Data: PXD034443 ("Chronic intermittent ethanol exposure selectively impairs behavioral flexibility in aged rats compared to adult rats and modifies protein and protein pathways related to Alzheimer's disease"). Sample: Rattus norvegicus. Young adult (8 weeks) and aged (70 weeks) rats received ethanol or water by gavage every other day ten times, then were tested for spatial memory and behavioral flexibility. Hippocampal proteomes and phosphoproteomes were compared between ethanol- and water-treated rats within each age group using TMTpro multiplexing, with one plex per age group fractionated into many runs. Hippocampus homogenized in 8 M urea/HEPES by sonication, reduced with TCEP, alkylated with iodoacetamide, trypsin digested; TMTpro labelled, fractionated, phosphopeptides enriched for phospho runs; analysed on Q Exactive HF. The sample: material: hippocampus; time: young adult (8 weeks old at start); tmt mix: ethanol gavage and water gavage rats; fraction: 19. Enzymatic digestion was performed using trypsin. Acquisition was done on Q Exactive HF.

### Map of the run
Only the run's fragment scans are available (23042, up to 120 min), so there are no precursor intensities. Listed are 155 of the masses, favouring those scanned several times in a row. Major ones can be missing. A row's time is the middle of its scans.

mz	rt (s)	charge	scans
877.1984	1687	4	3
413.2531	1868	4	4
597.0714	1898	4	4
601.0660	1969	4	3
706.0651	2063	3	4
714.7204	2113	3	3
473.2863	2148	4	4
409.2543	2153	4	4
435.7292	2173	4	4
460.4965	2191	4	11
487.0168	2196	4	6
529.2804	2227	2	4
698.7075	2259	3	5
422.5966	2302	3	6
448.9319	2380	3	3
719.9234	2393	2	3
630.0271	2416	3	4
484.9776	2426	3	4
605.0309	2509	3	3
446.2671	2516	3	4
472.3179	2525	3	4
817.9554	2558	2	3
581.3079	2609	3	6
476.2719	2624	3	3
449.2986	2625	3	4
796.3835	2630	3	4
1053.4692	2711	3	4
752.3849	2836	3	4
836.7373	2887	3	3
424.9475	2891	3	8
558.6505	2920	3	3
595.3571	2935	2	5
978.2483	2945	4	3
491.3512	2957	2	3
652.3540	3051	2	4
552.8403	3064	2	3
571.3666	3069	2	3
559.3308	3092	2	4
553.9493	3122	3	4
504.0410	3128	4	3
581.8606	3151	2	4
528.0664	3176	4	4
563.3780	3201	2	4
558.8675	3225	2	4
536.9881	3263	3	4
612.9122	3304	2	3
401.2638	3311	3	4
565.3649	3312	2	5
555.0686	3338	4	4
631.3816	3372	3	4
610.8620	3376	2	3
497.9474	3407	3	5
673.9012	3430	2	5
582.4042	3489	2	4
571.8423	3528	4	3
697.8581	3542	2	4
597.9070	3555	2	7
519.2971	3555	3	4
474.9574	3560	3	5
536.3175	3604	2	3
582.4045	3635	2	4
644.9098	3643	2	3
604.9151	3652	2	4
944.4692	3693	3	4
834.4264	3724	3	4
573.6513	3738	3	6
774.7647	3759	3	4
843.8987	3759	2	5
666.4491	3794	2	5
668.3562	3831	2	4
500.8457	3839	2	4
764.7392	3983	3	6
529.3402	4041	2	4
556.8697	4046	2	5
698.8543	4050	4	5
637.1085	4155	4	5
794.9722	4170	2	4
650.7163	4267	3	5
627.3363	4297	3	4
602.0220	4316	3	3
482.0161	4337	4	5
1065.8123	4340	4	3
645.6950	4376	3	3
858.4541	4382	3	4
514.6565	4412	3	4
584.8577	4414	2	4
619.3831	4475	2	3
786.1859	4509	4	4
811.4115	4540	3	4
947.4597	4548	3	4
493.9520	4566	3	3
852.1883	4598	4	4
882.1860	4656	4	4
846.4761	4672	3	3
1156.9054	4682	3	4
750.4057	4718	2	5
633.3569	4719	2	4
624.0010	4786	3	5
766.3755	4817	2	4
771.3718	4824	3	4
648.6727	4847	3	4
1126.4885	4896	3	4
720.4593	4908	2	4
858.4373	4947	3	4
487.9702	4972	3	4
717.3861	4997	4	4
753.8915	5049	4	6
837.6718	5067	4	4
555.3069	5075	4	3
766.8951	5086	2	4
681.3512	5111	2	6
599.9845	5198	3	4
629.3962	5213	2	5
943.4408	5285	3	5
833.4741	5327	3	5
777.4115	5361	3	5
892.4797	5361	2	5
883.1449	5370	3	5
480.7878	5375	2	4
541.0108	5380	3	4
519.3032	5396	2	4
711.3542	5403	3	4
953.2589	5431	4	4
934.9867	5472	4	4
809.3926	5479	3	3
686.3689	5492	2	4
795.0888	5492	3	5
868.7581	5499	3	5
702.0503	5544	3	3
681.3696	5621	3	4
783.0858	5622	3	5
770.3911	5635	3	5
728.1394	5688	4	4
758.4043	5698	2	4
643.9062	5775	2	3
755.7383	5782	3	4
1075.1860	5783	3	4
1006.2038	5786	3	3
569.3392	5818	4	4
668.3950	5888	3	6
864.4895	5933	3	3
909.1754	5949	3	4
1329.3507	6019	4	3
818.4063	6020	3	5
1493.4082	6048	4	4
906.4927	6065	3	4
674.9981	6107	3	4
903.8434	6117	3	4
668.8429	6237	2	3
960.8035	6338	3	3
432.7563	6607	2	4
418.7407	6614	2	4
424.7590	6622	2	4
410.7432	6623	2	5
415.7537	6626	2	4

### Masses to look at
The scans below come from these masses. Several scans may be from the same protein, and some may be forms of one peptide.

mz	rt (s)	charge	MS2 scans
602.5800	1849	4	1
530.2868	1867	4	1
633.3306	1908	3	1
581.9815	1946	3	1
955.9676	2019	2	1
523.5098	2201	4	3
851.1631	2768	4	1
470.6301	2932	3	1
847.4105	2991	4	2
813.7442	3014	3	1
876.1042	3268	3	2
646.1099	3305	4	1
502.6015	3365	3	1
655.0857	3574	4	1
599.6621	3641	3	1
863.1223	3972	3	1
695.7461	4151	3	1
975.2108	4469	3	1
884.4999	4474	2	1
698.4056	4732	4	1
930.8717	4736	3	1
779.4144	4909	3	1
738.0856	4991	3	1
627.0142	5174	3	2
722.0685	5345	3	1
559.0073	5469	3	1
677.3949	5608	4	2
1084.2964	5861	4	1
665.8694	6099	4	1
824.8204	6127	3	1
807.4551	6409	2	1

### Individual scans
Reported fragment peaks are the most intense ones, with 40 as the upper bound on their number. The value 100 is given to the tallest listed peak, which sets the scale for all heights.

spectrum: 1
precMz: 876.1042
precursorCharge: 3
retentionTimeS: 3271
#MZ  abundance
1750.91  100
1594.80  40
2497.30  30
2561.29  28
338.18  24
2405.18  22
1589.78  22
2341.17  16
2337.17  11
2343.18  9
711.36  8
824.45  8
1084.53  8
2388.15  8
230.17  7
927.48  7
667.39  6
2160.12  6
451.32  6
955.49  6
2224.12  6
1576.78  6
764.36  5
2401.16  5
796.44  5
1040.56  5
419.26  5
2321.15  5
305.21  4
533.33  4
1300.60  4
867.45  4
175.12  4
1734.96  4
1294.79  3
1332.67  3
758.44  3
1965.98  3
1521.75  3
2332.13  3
Ions assigned: 175.12 y1, 338.18 y2, 533.33 b2, 1294.79 b6, 764.36 y6-CH4SO, 1734.96 b10-CH4SO, 305.21 tag ion
Candidates, best first:
  [TMTpro]-LDSELK[TMTpro]NM[Oxidation]QDM[Oxidation]VEDYR [90%]
Probable co-eluting peptide: [TMTpro]-NYELMESEK[TMTpro], charge 2, m/z 875.96; its peaks: 451.32 y1, 667.39 y3, 711.36 b3, 796.44 y4, 824.45 b4, 927.48 y5, 955.49 b5, 1040.56 y6, 1084.53 b6, 1300.60 b8, 1332.67 y8

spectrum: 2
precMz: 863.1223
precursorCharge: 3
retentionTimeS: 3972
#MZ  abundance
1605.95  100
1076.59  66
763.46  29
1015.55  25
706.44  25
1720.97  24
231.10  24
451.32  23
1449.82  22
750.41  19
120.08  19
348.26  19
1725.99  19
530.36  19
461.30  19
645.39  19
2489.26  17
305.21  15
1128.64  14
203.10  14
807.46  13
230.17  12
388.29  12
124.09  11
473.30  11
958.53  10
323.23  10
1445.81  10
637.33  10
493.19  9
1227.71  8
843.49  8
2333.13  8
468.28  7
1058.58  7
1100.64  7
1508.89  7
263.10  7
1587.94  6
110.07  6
Ions assigned: 451.32 y1, 706.44 y4, 763.46 y5, 1076.59 y8, 1508.89 y9, 1605.95 y10, 1720.97 y11, 231.10 b2, 493.19 b4, 1058.58 y8-H2O, 1587.94 y10-H2O, 203.10 a2, 263.10 int(FD), 530.36 int(PK[TMTpro]), 645.39 int(DPK[TMTpro]), 843.49 int(PK[TMTpro]PSE), 120.08 imm. F, 305.21 tag ion
Candidates, best first:
  TEFDFNIDPK[TMTpro]PSEGPGTK[TMTpro] [99%]

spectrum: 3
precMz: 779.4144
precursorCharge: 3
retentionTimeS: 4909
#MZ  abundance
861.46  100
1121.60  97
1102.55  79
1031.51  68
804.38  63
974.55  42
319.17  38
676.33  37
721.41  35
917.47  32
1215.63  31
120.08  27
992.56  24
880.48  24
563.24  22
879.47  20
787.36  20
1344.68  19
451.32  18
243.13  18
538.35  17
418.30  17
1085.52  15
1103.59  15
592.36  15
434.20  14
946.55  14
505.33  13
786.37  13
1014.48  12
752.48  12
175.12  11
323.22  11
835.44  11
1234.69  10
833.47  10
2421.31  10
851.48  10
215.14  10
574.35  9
Ions assigned: 175.12 y1, 319.17 y3, 434.20 y4, 563.24 y5, 676.33 y6, 804.38 y7, 917.47 y8, 1031.51 y9, 1102.55 y10, 1215.63 y11, 1344.68 y12, 418.30 b1, 505.33 b2, 592.36 b3, 721.41 b4, 879.47 b6, 992.56 b7, 1121.60 b8, 1234.69 b9, 786.37 y7-H2O, 787.36 y7-NH3, 1014.48 y9-NH3, 1085.52 y10-NH3, 574.35 b3-H2O, 861.46 b6-H2O, 974.55 b7-H2O, 1103.59 b8-H2O, 851.48 a6, 215.14 int(TL), 243.13 int(LE)
Candidates, best first:
  [TMTpro]-LSSEGTLEIANIQIEDSGR [99%]

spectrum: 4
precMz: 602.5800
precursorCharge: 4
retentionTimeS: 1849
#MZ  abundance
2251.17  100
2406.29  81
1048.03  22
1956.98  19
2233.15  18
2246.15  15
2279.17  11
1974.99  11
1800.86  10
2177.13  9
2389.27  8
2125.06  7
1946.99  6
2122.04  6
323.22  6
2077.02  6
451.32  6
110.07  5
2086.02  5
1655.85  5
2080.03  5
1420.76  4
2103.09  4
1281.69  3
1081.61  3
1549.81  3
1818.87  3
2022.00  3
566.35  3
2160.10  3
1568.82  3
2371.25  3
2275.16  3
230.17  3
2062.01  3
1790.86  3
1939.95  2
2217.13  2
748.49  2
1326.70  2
Ions assigned: 451.32 y1, 566.35 y2, 1326.70 y8, 1568.82 y10, 1655.85 y11, 1946.99 y14, 1081.61 b7, 1281.69 b9, 1956.98 b14, 1420.76 b10-NH3, 1549.81 b11-NH3, 1939.95 b14-NH3, 110.07 imm. H
Candidates, best first:
  [TMTpro]-RPGHSLEAEREQFDK[TMTpro] [99%]

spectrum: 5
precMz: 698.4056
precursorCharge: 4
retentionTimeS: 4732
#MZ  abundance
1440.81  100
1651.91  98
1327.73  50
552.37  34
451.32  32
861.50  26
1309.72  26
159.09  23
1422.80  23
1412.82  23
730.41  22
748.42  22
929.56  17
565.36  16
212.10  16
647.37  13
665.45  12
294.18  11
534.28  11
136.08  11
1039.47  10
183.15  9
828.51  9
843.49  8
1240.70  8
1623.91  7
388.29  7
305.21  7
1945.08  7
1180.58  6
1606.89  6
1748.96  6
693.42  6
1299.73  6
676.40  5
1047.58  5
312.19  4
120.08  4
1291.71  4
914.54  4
Ions assigned: 451.32 y1, 552.37 y2, 665.45 y3, 828.51 y4, 929.56 y5, 914.54 b6, 1240.70 b9, 1327.73 b10, 1440.81 b11, 1651.91 b13, 1748.96 b14, 1309.72 b10-H2O, 1422.80 b11-H2O, 1945.08 b16-H2O, 1299.73 a10, 1412.82 a11, 1623.91 a13, 212.10 int(PN), 294.18 int(PIT-H2O), 312.19 int(PIT), 136.08 imm. Y, 305.21 tag ion
Candidates, best first:
  [TMTpro]-RTPAPSPQTSIPNPITYLTK[TMTpro] [99%]

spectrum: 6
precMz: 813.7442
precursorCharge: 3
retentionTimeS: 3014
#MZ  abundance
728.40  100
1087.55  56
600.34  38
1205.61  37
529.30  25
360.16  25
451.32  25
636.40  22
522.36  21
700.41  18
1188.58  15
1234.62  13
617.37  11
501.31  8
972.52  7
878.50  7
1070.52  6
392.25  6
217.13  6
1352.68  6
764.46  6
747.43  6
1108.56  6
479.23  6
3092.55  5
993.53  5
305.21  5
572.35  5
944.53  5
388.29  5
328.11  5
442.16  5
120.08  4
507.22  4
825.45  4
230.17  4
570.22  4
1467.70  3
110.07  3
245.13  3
Ions assigned: 451.32 y1, 522.36 y2, 636.40 y3, 764.46 y4, 878.50 y5, 993.53 y6, 1108.56 y7, 1205.61 y8, 1352.68 y9, 1467.70 y10, 392.25 b1, 529.30 b2, 600.34 b3, 728.40 b4, 825.45 b5, 972.52 b6, 1087.55 b7, 1234.62 b8, 747.43 y4-NH3, 1188.58 y8-NH3, 1070.52 b7-NH3, 501.31 a2, 572.35 a3, 700.41 a4, 944.53 a6, 217.13 int(PF-CO), 245.13 int(PF), 328.11 int(PDD), 360.16 int(PFD), 442.16 int(PDDN), 507.22 int(PFDF), 570.22 int(PDDNQ), 110.07 imm. H, 120.08 imm. F, 305.21 tag ion
Candidates, best first:
  [TMTpro]-SHAQPFDFPDDNQNAK[TMTpro] [99%]

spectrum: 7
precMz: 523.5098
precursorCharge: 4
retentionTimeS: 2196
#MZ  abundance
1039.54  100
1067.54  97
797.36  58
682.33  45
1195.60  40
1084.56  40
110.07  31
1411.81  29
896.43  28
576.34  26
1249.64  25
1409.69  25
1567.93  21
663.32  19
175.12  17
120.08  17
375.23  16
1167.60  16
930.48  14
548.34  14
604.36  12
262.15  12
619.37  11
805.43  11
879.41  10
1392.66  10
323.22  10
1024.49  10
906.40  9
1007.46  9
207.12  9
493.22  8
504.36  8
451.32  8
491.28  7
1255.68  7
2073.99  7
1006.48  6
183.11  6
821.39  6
Ions assigned: 175.12 y1, 262.15 y2, 375.23 y3, 682.33 y5, 797.36 y6, 896.43 y7, 1024.49 y8, 576.34 b2, 930.48 b5, 1067.54 b6, 1195.60 b7, 1409.69 b9, 879.41 y7-NH3, 1006.48 y8-H2O, 1007.46 y8-NH3, 1392.66 b9-NH3, 1039.54 a6, 1167.60 a7, 110.07 imm. H, 120.08 imm. F
Candidates, best first:
  [TMTpro]-RDPC[Carbamidomethyl]PHQVDC[Carbamidomethyl]FLSR [99%]

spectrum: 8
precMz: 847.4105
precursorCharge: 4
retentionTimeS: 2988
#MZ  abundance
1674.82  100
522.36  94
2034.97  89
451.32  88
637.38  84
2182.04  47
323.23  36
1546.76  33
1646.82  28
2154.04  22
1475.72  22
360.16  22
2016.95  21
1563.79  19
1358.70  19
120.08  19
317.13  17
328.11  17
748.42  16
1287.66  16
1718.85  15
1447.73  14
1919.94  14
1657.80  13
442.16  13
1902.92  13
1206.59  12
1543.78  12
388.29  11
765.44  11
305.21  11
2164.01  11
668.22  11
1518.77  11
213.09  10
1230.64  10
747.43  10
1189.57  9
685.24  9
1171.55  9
Ions assigned: 451.32 y1, 522.36 y2, 637.38 y3, 765.44 y4, 1206.59 y8, 1475.72 b12, 1546.76 b13, 1674.82 b14, 747.43 y4-H2O, 748.42 y4-NH3, 1189.57 y8-NH3, 1657.80 b14-NH3, 2016.95 b17-NH3, 2164.01 b18-NH3, 1447.73 a12, 1518.77 a13, 1646.82 a14, 213.09 int(PD), 328.11 int(PDD), 360.16 int(PFD), 442.16 int(PDDN), 685.24 int(PDDNQN[Deamidated]), 120.08 imm. F, 305.21 tag ion
Candidates, best first:
  [TMTpro]-MGQAGSTISNSHAQPFDFPDDNQN[Deamidated]AK[TMTpro] [90%]

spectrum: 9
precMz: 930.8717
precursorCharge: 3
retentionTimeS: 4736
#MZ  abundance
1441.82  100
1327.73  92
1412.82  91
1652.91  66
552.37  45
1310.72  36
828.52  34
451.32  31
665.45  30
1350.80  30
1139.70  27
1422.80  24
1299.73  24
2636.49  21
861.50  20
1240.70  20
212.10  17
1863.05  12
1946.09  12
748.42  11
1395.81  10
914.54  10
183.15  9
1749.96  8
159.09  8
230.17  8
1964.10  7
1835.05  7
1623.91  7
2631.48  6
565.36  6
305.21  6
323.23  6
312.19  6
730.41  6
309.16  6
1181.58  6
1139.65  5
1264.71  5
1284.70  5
The same neutral mass as scan 5, at another charge and at about the same time. Shared peaks include that scan's b6, b9, b10, y1, y2, y3 and y4.
Ions assigned: 451.32 y1, 552.37 y2, 665.45 y3, 828.52 y4, 1139.70 y7, 1350.80 y9, 1964.10 y15, 914.54 b6, 1139.65 b8, 1240.70 b9, 1327.73 b10, 1422.80 b11-H2O, 1299.73 a10, 1395.81 p 2+, 212.10 int(PN), 309.16 int(PNP), 312.19 int(PIT), 305.21 tag ion
Candidates, best first:
  [TMTpro]-RTPAPSPQTSIPNPITYLTK[TMTpro] [99%]

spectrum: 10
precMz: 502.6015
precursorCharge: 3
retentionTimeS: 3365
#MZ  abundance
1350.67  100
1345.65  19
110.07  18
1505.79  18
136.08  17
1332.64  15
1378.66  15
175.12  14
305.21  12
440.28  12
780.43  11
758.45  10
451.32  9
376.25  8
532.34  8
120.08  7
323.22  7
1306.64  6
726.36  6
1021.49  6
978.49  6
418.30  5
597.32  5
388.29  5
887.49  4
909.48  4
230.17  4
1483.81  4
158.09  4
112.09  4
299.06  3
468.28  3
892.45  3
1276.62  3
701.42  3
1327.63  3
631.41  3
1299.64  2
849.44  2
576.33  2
Ions assigned: 175.12 y1, 758.45 y7, 909.48 y8, 468.28 b1, 597.32 b2, 158.09 y1-NH3, 892.45 y8-NH3, 1021.49 y9-NH3, 440.28 a1, 1505.79 p, 112.09 imm. R-NH3, 136.08 imm. Y, 305.21 tag ion
Candidates, best first:
  [TMTpro]-YEELQITAGR with a sodium ion in place of a proton (+21.982 Da) (unlocalised) [40%]

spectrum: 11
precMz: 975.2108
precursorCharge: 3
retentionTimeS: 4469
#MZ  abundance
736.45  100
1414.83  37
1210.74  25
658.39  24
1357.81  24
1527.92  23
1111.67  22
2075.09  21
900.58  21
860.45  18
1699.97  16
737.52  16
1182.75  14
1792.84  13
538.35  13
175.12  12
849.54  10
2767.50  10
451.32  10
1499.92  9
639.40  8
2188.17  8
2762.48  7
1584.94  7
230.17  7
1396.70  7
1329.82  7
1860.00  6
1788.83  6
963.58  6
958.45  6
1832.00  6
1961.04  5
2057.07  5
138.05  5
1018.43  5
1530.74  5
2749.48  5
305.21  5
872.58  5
Ions assigned: 451.32 y1, 538.35 y2, 639.40 y3, 736.45 y4, 849.54 y5, 963.58 y6, 1396.70 y10, 737.52 b1, 900.58 b2, 1111.67 b4, 1210.74 b5, 1357.81 b6, 1414.83 b7, 1527.92 b8, 1584.94 b9, 1699.97 b10, 1860.00 b11, 1961.04 b12, 2075.09 b13, 2188.17 b14, 2057.07 b13-H2O, 872.58 a2, 1182.75 a5, 1329.82 a6, 1499.92 a8, 1832.00 a11, 305.21 tag ion
Candidates, best first:
  [TMTpro]-K[TMTpro]YPNVFGIGDC[Carbamidomethyl]TNLPTSK[TMTpro] [99%]

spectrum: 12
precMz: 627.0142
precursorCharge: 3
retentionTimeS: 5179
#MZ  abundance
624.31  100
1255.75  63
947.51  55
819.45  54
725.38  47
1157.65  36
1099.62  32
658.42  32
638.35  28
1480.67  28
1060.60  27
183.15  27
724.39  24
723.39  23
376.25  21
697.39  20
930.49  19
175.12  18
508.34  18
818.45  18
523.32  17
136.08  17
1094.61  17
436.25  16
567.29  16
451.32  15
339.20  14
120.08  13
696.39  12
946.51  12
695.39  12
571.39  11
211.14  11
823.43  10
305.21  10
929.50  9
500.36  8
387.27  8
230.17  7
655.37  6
Ions assigned: 175.12 y1, 387.27 y3, 500.36 y4, 571.39 y5, 658.42 y6, 818.45 y7, 946.51 y8, 436.25 b1, 567.29 b2, 624.31 b3, 723.39 b4, 695.39 a4, 339.20 int(PLQ), 305.21 tag ion
Candidates, best first:
  [TMTpro]-MMGVPLQC[Carbamidomethyl]SALLVR [99%]

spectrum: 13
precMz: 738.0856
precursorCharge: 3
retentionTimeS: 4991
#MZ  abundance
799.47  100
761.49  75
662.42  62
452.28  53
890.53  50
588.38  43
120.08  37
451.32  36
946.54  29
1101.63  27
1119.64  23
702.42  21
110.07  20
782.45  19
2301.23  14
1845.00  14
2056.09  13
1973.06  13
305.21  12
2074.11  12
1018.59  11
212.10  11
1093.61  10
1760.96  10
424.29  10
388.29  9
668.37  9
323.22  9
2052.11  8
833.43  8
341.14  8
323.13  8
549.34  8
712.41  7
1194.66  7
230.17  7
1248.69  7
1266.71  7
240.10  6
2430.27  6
Ions assigned: 451.32 y1, 588.38 y2, 702.42 y3, 799.47 y4, 946.54 y5, 1093.61 y6, 1194.66 y7, 1760.96 y12, 452.28 b1, 549.34 b2, 662.42 b3, 761.49 b4, 890.53 b5, 1018.59 b6, 1119.64 b7, 1266.71 b8, 782.45 y4-NH3, 1101.63 b7-H2O, 1248.69 b8-H2O, 424.29 a1, 212.10 int(PN), 668.37 int(PLVEQT), 110.07 imm. H, 120.08 imm. F, 305.21 tag ion
Candidates, best first:
  [TMTpro]-FPLVEQTFFPNHK[TMTpro] [99%]

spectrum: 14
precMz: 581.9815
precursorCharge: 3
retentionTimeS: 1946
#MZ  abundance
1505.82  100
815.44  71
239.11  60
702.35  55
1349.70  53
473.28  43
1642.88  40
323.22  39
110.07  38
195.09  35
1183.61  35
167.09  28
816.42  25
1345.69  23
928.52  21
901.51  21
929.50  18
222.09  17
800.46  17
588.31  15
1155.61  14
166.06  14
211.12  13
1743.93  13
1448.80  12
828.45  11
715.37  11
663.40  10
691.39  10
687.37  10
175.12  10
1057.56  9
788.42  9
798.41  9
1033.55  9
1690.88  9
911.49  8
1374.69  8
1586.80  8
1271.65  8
Ions assigned: 175.12 y1, 473.28 y4, 588.31 y5, 702.35 y6, 815.44 y7, 928.52 y8, 1057.56 y9, 687.37 b4, 816.42 b5, 929.50 b6, 1271.65 b9, 1183.61 y11-H2O, 798.41 b5-H2O, 911.49 b6-H2O, 788.42 a5, 901.51 a6, 1743.93 p, 110.07 imm. H
Candidates, best first:
  [TMTpro]-THGSEIINDLQGR [99%]

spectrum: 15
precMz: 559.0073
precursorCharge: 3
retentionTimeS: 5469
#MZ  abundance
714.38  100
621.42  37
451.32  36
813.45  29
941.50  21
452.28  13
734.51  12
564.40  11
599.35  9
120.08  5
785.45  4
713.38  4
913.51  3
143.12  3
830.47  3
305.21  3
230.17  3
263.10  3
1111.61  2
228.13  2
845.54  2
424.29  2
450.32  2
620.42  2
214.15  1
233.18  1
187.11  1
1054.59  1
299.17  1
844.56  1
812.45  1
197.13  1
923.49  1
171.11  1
Ions assigned: 451.32 y1, 564.40 y2, 621.42 y3, 734.51 y4, 452.28 b1, 599.35 b2, 714.38 b3, 813.45 b4, 941.50 b5, 1054.59 b6, 1111.61 b7, 845.54 y5-NH3, 923.49 b5-H2O, 424.29 a1, 785.45 a4, 913.51 a5, 143.12 int(LG-CO), 171.11 int(LG), 228.13 int(VQ), 263.10 int(FD), 299.17 int(QLG), 120.08 imm. F, 305.21 tag ion
Candidates, best first:
  [TMTpro]-FFDVQLGIK[TMTpro] [99%]

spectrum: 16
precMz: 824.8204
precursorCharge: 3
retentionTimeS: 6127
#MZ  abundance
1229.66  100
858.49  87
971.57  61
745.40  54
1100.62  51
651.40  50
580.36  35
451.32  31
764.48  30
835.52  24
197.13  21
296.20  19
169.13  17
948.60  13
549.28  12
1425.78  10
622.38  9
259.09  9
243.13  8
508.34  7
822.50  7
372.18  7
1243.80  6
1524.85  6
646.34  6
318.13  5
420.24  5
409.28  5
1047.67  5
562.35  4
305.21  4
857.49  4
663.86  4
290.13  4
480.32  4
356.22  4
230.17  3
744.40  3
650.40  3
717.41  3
Ions assigned: 451.32 y1, 580.36 y2, 651.40 y3, 764.48 y4, 835.52 y5, 948.60 y6, 1047.67 y7, 1243.80 y9, 420.24 b1, 549.28 b2, 646.34 b3, 745.40 b4, 858.49 b5, 971.57 b6, 1100.62 b7, 1229.66 b8, 1425.78 b10, 1524.85 b11, 562.35 y2-H2O, 717.41 a4, 169.13 int(PV-CO), 197.13 int(PV), 243.13 int(LE), 259.09 int(EE), 296.20 int(PVV), 356.22 int(LLE), 372.18 int(LEE), 409.28 int(PVVL), 480.32 int(PVVLA), 305.21 tag ion
Candidates, best first:
  [TMTpro]-DEPVLLEEPVVLALAEK[TMTpro] [99%]

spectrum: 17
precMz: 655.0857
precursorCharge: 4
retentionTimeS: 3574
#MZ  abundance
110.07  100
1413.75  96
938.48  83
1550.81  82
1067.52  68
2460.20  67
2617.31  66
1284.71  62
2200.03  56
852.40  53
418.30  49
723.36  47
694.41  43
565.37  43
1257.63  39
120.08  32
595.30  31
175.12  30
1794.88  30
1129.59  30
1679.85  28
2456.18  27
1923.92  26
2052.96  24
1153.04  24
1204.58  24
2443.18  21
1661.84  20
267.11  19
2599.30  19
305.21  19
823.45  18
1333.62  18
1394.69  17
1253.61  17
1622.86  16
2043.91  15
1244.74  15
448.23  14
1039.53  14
Ions assigned: 175.12 y1, 448.23 y3, 595.30 y4, 723.36 y5, 852.40 y6, 1284.71 y7, 1413.75 y8, 1550.81 y9, 1679.85 y10, 1794.88 y11, 1923.92 y12, 2052.96 y13, 2200.03 y14, 418.30 b1, 565.37 b2, 694.41 b3, 823.45 b4, 938.48 b5, 1067.52 b6, 1204.58 b7, 1333.62 b8, 1661.84 y10-H2O, 1039.53 a6, 2617.31 p, 267.11 int(EH), 110.07 imm. H, 120.08 imm. F, 305.21 tag ion
Candidates, best first:
  [TMTpro]-LFEEDEHEK[TMTpro]EQFC[Carbamidomethyl]IR [99%]

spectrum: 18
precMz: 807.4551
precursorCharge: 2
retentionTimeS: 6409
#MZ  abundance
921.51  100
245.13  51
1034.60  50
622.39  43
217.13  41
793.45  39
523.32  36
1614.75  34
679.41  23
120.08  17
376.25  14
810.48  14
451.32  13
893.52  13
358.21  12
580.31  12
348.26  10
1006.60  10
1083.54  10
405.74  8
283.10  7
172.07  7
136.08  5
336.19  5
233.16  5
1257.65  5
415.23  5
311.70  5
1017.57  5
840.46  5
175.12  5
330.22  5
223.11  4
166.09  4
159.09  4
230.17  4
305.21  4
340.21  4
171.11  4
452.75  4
Ions assigned: 166.09 y1, 223.11 y2, 336.19 y3, 580.31 y5, 376.25 b1, 523.32 b2, 622.39 b3, 679.41 b4, 793.45 b5, 921.51 b6, 1034.60 b7, 1017.57 b7-NH3, 348.26 a1, 893.52 a6, 1006.60 a7, 171.11 int(IG), 172.07 int(GN), 217.13 int(PF-CO), 245.13 int(PF), 358.21 int(LPF), 415.23 int(PFIG), 120.08 imm. F, 305.21 tag ion
Candidates, best first:
  [TMTpro]-AFVGNQLPFIGF [99%]

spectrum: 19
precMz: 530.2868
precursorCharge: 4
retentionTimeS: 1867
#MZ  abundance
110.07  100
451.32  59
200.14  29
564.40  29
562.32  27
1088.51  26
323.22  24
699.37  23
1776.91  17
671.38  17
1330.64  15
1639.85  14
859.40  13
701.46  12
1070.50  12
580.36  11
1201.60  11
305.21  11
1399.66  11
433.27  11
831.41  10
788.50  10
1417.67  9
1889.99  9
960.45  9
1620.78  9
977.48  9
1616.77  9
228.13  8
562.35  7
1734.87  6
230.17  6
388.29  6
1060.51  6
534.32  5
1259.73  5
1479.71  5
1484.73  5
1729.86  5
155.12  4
Ions assigned: 451.32 y1, 564.40 y2, 701.46 y3, 788.50 y4, 1259.73 y8, 433.27 b1, 562.32 b2, 699.37 b3, 859.40 b4, 960.45 b5, 1088.51 b6, 1201.60 b7, 1330.64 b8, 1417.67 b9, 1070.50 b6-H2O, 1399.66 b9-H2O, 534.32 a2, 671.38 a3, 831.41 a4, 1060.51 a6, 110.07 imm. H, 305.21 tag ion
Candidates, best first:
  [TMTpro]-QEHC[Carbamidomethyl]TQLESHLK[TMTpro] [99%]

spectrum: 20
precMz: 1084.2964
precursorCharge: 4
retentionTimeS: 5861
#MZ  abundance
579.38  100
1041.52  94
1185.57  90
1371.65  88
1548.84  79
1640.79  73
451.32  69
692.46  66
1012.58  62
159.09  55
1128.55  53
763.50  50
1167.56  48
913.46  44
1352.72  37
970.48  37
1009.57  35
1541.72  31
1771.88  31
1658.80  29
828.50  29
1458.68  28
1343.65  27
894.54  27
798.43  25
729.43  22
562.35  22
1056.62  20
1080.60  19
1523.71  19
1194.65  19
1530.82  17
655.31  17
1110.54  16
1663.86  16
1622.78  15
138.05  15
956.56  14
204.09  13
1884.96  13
Ions assigned: 451.32 y1, 579.38 y2, 692.46 y3, 763.50 y4, 894.54 y5, 1009.57 y6, 1080.60 y7, 1194.65 y8, 1352.72 y10, 1548.84 y12, 1663.86 y13, 798.43 b5, 913.46 b6, 970.48 b7, 1041.52 b8, 1128.55 b9, 1185.57 b10, 1371.65 b11, 1458.68 b12, 1658.80 b14, 1771.88 b15, 1884.96 b16, 562.35 y2-NH3, 1530.82 y12-H2O, 1110.54 b9-H2O, 1167.56 b10-H2O, 1541.72 b13-H2O, 1640.79 b14-H2O, 1343.65 a11, 159.09 imm. W
Candidates, best first:
  [TMTpro]-SFSTADGASGWSTVLLQEEEVTADPVGTNADMAIQK[TMTpro] [99%]

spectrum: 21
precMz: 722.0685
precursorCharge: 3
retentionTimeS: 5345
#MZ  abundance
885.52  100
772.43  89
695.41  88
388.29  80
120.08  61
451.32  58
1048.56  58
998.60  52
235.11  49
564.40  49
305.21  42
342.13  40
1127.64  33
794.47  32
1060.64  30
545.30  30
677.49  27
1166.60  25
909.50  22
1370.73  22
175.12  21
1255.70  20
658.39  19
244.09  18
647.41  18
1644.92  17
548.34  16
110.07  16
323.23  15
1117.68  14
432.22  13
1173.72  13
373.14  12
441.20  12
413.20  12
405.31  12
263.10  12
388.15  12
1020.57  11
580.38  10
Ions assigned: 175.12 y1, 432.22 y3, 545.30 y4, 658.39 y5, 772.43 y6, 885.52 y7, 998.60 y8, 1127.64 y9, 1255.70 y10, 1370.73 y11, 263.10 b2, 695.41 b3, 794.47 b4, 909.50 b5, 1166.60 b7, 235.11 a2, 244.09 int(DQ), 373.14 int(DQE), 580.38 int(FK[TMTpro]), 647.41 int(K[TMTpro]VD), 120.08 imm. F, 305.21 tag ion
Candidates, best first:
  DFK[TMTpro]VDQEIINIIQER [99%]

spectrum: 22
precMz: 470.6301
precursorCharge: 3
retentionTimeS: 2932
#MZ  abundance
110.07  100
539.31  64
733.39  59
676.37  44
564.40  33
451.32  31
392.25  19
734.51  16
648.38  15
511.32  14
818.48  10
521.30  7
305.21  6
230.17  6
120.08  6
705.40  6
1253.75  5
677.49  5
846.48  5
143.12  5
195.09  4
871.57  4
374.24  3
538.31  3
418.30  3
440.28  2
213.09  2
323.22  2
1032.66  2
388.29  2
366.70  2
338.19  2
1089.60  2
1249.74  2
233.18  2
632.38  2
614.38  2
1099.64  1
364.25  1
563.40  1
Ions assigned: 451.32 y1, 564.40 y2, 677.49 y3, 734.51 y4, 871.57 y5, 392.25 b1, 539.31 b2, 676.37 b3, 733.39 b4, 846.48 b5, 521.30 b2-H2O, 364.25 a1, 511.32 a2, 648.38 a3, 705.40 a4, 818.48 a5, 195.09 int(HG), 110.07 imm. H, 120.08 imm. F, 305.21 tag ion
Candidates, best first:
  [TMTpro]-SFHGILK[TMTpro] [99%]

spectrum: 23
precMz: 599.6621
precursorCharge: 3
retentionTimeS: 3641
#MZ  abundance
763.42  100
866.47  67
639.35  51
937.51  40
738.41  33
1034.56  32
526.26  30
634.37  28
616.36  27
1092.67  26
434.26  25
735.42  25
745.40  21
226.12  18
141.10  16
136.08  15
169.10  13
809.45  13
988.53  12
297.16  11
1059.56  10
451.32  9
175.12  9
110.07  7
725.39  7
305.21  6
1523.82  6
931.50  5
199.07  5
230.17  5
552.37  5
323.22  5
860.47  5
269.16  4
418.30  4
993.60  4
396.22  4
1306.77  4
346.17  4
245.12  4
Ions assigned: 175.12 y1, 526.26 y4, 639.35 y5, 738.41 y6, 809.45 y7, 866.47 y8, 937.51 y9, 1034.56 y10, 434.26 b1, 634.37 b3, 763.42 b4, 860.47 b5, 931.50 b6, 988.53 b7, 1059.56 b8, 245.12 y2-NH3, 346.17 y3-NH3, 396.22 y7-H2O 2+, 616.36 b3-H2O, 745.40 b4-H2O, 735.42 a4, 141.10 int(PA-CO), 169.10 int(PA), 226.12 int(PAG), 297.16 int(PAGA), 136.08 imm. Y, 305.21 tag ion
Candidates, best first:
  [TMTpro]-ELSEPAGAVIYTSR [99%]

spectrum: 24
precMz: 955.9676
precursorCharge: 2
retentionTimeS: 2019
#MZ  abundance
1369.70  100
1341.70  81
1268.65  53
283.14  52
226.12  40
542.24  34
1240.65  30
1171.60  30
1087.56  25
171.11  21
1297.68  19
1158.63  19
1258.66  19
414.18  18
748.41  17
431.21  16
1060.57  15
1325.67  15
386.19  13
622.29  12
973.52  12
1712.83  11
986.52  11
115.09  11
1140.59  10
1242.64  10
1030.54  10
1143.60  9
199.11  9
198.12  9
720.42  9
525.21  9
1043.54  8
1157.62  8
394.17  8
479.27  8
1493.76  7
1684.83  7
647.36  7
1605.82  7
Ions assigned: nothing assigned
Candidates, best first: none found

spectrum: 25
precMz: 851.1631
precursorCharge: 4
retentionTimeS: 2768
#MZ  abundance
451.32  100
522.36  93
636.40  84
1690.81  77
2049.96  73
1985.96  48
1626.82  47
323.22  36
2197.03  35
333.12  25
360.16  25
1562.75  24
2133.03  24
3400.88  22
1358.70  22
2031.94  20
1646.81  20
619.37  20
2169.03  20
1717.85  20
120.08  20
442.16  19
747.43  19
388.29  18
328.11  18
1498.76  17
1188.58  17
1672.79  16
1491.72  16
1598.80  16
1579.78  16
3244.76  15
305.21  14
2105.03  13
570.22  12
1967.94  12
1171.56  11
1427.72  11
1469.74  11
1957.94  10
Against scan 6, the neutral mass is about 962.41 Da heavier. Shared peaks include that scan's y1, y2 and y3. Moved by the same mass: scan 6's b2 to 1491.72 (b12 here), b3 to 1562.75 (b13 here), b4 to 1690.81 (b14 here), b7 to 2049.96 (b17 here), b8 to 2197.03 (b18 here).
Ions assigned: 451.32 y1, 522.36 y2, 636.40 y3, 1491.72 b12, 1562.75 b13, 1690.81 b14, 2049.96 b17, 2197.03 b18, 619.37 y3-NH3, 747.43 y4-NH3, 1188.58 y8-NH3, 1427.72 b12-CH4SO, 1498.76 b13-CH4SO, 1626.82 b14-CH4SO, 1672.79 b14-H2O, 1985.96 b17-CH4SO, 2031.94 b17-H2O, 2133.03 b18-CH4SO, 2169.03 a18, 328.11 int(PDD), 360.16 int(PFD), 442.16 int(PDDN), 570.22 int(PDDNQ), 120.08 imm. F, 305.21 tag ion
Candidates, best first:
  [TMTpro]-M[Oxidation]GQAGSTISNSHAQPFDFPDDNQNAK[TMTpro] [90%]

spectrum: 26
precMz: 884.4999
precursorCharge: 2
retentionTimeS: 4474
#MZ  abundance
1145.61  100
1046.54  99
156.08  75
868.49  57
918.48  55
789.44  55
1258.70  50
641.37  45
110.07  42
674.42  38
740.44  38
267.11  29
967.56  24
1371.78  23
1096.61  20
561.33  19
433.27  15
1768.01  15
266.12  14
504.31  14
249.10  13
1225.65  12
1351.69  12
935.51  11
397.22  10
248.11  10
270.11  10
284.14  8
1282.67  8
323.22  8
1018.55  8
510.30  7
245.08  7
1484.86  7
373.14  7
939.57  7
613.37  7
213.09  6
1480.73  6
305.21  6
Ions assigned: 156.08 y1, 284.14 y2, 397.22 y3, 510.30 y4, 433.27 b1, 561.33 b2, 674.42 b3, 789.44 b4, 918.48 b5, 1046.54 b6, 1145.61 b7, 1258.70 b8, 1371.78 b9, 1484.86 b10, 266.12 y2-H2O, 267.11 y2-NH3, 1018.55 a6, 245.08 int(DE), 373.14 int(DEQ), 110.07 imm. H, 305.21 tag ion
Candidates, best first:
  [TMTpro]-QQLDEQVLLLQH [99%]

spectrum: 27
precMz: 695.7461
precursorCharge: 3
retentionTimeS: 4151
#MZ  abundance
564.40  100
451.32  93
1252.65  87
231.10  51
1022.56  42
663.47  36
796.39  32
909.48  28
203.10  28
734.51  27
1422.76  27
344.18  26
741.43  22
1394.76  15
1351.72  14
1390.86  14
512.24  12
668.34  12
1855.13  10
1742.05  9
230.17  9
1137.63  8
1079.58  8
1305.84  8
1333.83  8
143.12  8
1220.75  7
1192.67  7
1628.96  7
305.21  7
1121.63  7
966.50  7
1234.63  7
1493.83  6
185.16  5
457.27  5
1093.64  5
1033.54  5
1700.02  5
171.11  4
Ions assigned: 451.32 y1, 564.40 y2, 663.47 y3, 734.51 y4, 1628.96 y12, 1742.05 y13, 1855.13 y14, 231.10 b2, 344.18 b3, 457.27 b4, 741.43 b6, 1137.63 b10, 1252.65 b11, 1351.72 b12, 1422.76 b13, 1234.63 b11-H2O, 203.10 a2, 1394.76 a13, 143.12 int(GI-CO), 171.11 int(GI), 512.24 int(PGIED), 305.21 tag ion
Candidates, best first:
  TELLQRPGIEDVAVLK[TMTpro] [99%]

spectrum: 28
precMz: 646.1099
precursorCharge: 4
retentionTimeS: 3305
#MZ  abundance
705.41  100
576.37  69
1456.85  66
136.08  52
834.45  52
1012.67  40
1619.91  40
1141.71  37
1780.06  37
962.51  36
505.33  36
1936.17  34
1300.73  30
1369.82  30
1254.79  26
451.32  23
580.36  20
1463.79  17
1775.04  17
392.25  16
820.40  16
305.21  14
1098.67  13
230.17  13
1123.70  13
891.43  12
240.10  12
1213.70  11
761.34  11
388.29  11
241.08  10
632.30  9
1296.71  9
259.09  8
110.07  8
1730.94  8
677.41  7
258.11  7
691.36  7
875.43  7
Ions assigned: 451.32 y1, 580.36 y2, 1012.67 y3, 1141.71 y4, 1254.79 y5, 1369.82 y6, 1456.85 y7, 1619.91 y8, 392.25 b1, 505.33 b2, 576.37 b3, 705.41 b4, 834.45 b5, 962.51 b6, 1123.70 y4-H2O, 1730.94 y9-NH3, 677.41 a4, 240.10 int(EQ-H2O), 241.08 int(EE-H2O), 258.11 int(EQ), 259.09 int(EE), 136.08 imm. Y, 305.21 tag ion
Candidates, best first:
  [TMTpro]-SIAEEQYSDLEK[TMTpro]EK[TMTpro] [99%]
Probable co-eluting peptide: [TMTpro]-QEEEAAVLEAGEEAR, charge 3, m/z 645.66; its peaks: 632.30 y6, 691.36 b3, 761.34 y7, 820.40 b4, 891.43 b5

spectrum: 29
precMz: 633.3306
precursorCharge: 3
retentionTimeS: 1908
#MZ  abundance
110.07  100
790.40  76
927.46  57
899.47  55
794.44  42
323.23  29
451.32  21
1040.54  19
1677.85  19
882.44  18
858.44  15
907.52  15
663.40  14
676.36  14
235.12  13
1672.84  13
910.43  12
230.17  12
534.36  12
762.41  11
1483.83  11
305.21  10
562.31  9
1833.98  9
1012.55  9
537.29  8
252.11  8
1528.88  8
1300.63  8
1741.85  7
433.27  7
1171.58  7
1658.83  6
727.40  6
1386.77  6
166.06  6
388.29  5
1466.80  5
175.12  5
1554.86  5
Ions assigned: 451.32 y1, 727.40 y3, 858.44 y4, 433.27 b1, 562.31 b2, 676.36 b3, 790.40 b4, 927.46 b5, 1040.54 b6, 1171.58 b7, 1300.63 b8, 534.36 y2-CH4SO, 663.40 y3-CH4SO, 794.44 y4-CH4SO, 907.52 y5-CH4SO, 910.43 b5-NH3, 762.41 a4, 899.47 a5, 1012.55 a6, 252.11 int(NH), 110.07 imm. H, 305.21 tag ion
Candidates, best first:
  [TMTpro]-QENNHLMEM[Oxidation]K[TMTpro] [99%]

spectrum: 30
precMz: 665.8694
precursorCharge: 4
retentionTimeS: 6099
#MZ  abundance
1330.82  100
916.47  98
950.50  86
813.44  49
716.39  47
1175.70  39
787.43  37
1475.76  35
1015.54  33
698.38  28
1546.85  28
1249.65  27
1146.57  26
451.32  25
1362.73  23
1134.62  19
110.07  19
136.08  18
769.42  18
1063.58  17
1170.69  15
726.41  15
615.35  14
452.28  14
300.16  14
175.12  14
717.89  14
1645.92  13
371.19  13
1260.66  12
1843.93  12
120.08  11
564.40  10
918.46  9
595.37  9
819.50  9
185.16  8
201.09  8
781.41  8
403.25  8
Ions assigned: 175.12 y1, 595.37 y5, 726.41 y6, 813.44 y7, 950.50 y8, 1063.58 y9, 1134.62 y10, 1249.65 y11, 1362.73 y12, 1546.85 y14, 1645.92 y15, 452.28 b1, 615.35 b2, 716.39 b3, 787.43 b4, 916.47 b5, 1015.54 b6, 698.38 b3-H2O, 769.42 b4-H2O, 201.09 int(AE), 300.16 int(AEV), 371.19 int(ALDA), 110.07 imm. H, 120.08 imm. F, 136.08 imm. Y
Candidates, best first:
  [TMTpro]-FYTAEVVLALDAIHSMGLIHR [99%]

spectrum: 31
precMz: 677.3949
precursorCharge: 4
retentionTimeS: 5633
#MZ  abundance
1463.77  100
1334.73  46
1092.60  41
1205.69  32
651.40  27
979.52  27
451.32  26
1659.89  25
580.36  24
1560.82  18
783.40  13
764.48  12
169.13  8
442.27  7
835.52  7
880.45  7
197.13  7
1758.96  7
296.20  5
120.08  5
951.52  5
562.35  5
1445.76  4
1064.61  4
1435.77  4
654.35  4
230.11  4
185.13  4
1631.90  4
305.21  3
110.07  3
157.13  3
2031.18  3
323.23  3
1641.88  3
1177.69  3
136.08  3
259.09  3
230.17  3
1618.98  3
Relative to scan 16, the neutral mass is about 234.11 Da heavier. Recurring here: scan 16's y1, y2, y3, y4 and y5. Moved by the same mass: that scan's b1 to 654.35 (b3 here), b2 to 783.40 (b4 here), b3 to 880.45 (b5 here), b4 to 979.52 (b6 here), b5 to 1092.60 (b7 here).
Ions assigned: 451.32 y1, 580.36 y2, 651.40 y3, 764.48 y4, 835.52 y5, 442.27 b1, 654.35 b3, 783.40 b4, 880.45 b5, 979.52 b6, 1092.60 b7, 1205.69 b8, 1334.73 b9, 1463.77 b10, 1560.82 b11, 1659.89 b12, 1758.96 b13, 562.35 y2-H2O, 1445.76 b10-H2O, 1641.88 b12-H2O, 951.52 a6, 1064.61 a7, 1177.69 a8, 1435.77 a10, 1631.90 a12, 157.13 int(LA-CO), 169.13 int(PV-CO), 185.13 int(LA), 197.13 int(PV), 259.09 int(EE), 296.20 int(PVV), 110.07 imm. H, 305.21 tag ion
Candidates, best first:
  [TMTpro]-HPDEPVLLEEPVVLALAEK[TMTpro] [99%]

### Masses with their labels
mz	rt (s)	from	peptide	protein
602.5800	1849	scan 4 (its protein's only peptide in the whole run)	[TMTpro]-RPGHSLEAEREQFDK[TMTpro]	Hip1r (rests on one peptide)
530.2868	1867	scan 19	[TMTpro]-QEHC[Carbamidomethyl]TQLESHLK[TMTpro]	Eea1
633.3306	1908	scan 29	[TMTpro]-QENNHLMEM[Oxidation]K[TMTpro]	Rock2
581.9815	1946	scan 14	[TMTpro]-THGSEIINDLQGR	Rock2
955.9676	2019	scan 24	no label	-
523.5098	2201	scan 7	[TMTpro]-RDPC[Carbamidomethyl]PHQVDC[Carbamidomethyl]FLSR	Gja1
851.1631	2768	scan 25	[TMTpro]-M[Oxidation]GQAGSTISNSHAQPFDFPDDNQNAK[TMTpro]	Gja1
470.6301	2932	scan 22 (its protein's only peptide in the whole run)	[TMTpro]-SFHGILK[TMTpro]	Psd (rests on one peptide)
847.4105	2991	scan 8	[TMTpro]-MGQAGSTISNSHAQPFDFPDDNQN[Deamidated]AK[TMTpro]	Gja1
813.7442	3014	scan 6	[TMTpro]-SHAQPFDFPDDNQNAK[TMTpro]	Gja1
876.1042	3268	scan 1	[TMTpro]-LDSELK[TMTpro]NM[Oxidation]QDM[Oxidation]VEDYR	KRT1 of Homo sapiens (or a close relative), a contaminant
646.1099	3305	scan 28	[TMTpro]-SIAEEQYSDLEK[TMTpro]EK[TMTpro]	Rock2
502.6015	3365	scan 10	[TMTpro]-YEELQITAGR with a sodium ion in place of a proton (+21.982 Da); the site is not settled (only a guess)	KRT1 of Homo sapiens (or a close relative), a contaminant, if the peptide is right
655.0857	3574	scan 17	[TMTpro]-LFEEDEHEK[TMTpro]EQFC[Carbamidomethyl]IR	Pakap
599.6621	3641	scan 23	[TMTpro]-ELSEPAGAVIYTSR	Pfas
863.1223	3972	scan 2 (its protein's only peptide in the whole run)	TEFDFNIDPK[TMTpro]PSEGPGTK[TMTpro]	Cdkl5 (rests on one peptide)
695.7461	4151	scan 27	TELLQRPGIEDVAVLK[TMTpro]	Eea1
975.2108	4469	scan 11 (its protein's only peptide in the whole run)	[TMTpro]-K[TMTpro]YPNVFGIGDC[Carbamidomethyl]TNLPTSK[TMTpro]	Sqor (rests on one peptide)
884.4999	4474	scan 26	[TMTpro]-QQLDEQVLLLQH	Pakap
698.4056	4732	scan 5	[TMTpro]-RTPAPSPQTSIPNPITYLTK[TMTpro]	Ndufb10
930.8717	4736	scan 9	[TMTpro]-RTPAPSPQTSIPNPITYLTK[TMTpro]	Ndufb10
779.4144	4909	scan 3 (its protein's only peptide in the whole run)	[TMTpro]-LSSEGTLEIANIQIEDSGR	Lrrn1 (rests on one peptide)
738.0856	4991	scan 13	[TMTpro]-FPLVEQTFFPNHK[TMTpro]	Syn3
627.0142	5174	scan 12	[TMTpro]-MMGVPLQC[Carbamidomethyl]SALLVR	Gad2
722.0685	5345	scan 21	DFK[TMTpro]VDQEIINIIQER	Ndufb10
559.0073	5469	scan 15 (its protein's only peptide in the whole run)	[TMTpro]-FFDVQLGIK[TMTpro]	Epdr1 (rests on one peptide)
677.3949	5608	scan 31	[TMTpro]-HPDEPVLLEEPVVLALAEK[TMTpro]	Akr1a1
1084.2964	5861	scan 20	[TMTpro]-SFSTADGASGWSTVLLQEEEVTADPVGTNADMAIQK[TMTpro]	Pakap
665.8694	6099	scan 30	[TMTpro]-FYTAEVVLALDAIHSMGLIHR	Rock2
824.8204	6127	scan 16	[TMTpro]-DEPVLLEEPVVLALAEK[TMTpro]	Akr1a1
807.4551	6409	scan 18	[TMTpro]-AFVGNQLPFIGF	Rock2

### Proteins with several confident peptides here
- Scans 5, 9 and 21: 2 peptides of NADH dehydrogenase [ubiquinone] 1 beta subcomplex subunit 10 (Ndufb10, A6HCX0). These scans cover residues 16-35 and 95-109 of its 176 residues.
- Scans 6, 7, 8 and 25: 3 peptides of Gap junction alpha-1 protein (Gja1, P08050). These scans cover residues 189-202 and 320-345 of its 382 residues.
- Scans 14, 18, 28, 29 and 30: 5 peptides of Rho-associated protein kinase 2 (Rock2, Q62868). These scans cover residues 193-213, 402-413, 635-647, 829-838 and 930-943 of its 1388 residues.
- Scans 16 and 31: 2 peptides of Aldo-keto reductase family 1 member A1 (Akr1a1, P51635). These scans cover residues 222-240 of its 325 residues.
- Scans 17, 20 and 26: 3 peptides of Paralemmin A kinase anchor protein (Pakap, A0A8I6ADB4). These scans cover residues 31-42, 127-162 and 391-405 of its 1081 residues.
- Scans 19 and 27: 2 peptides of Early endosome antigen 1 (Eea1, A0A8I6AIN6). These scans cover residues 359-374 and 848-859 of its 1558 residues.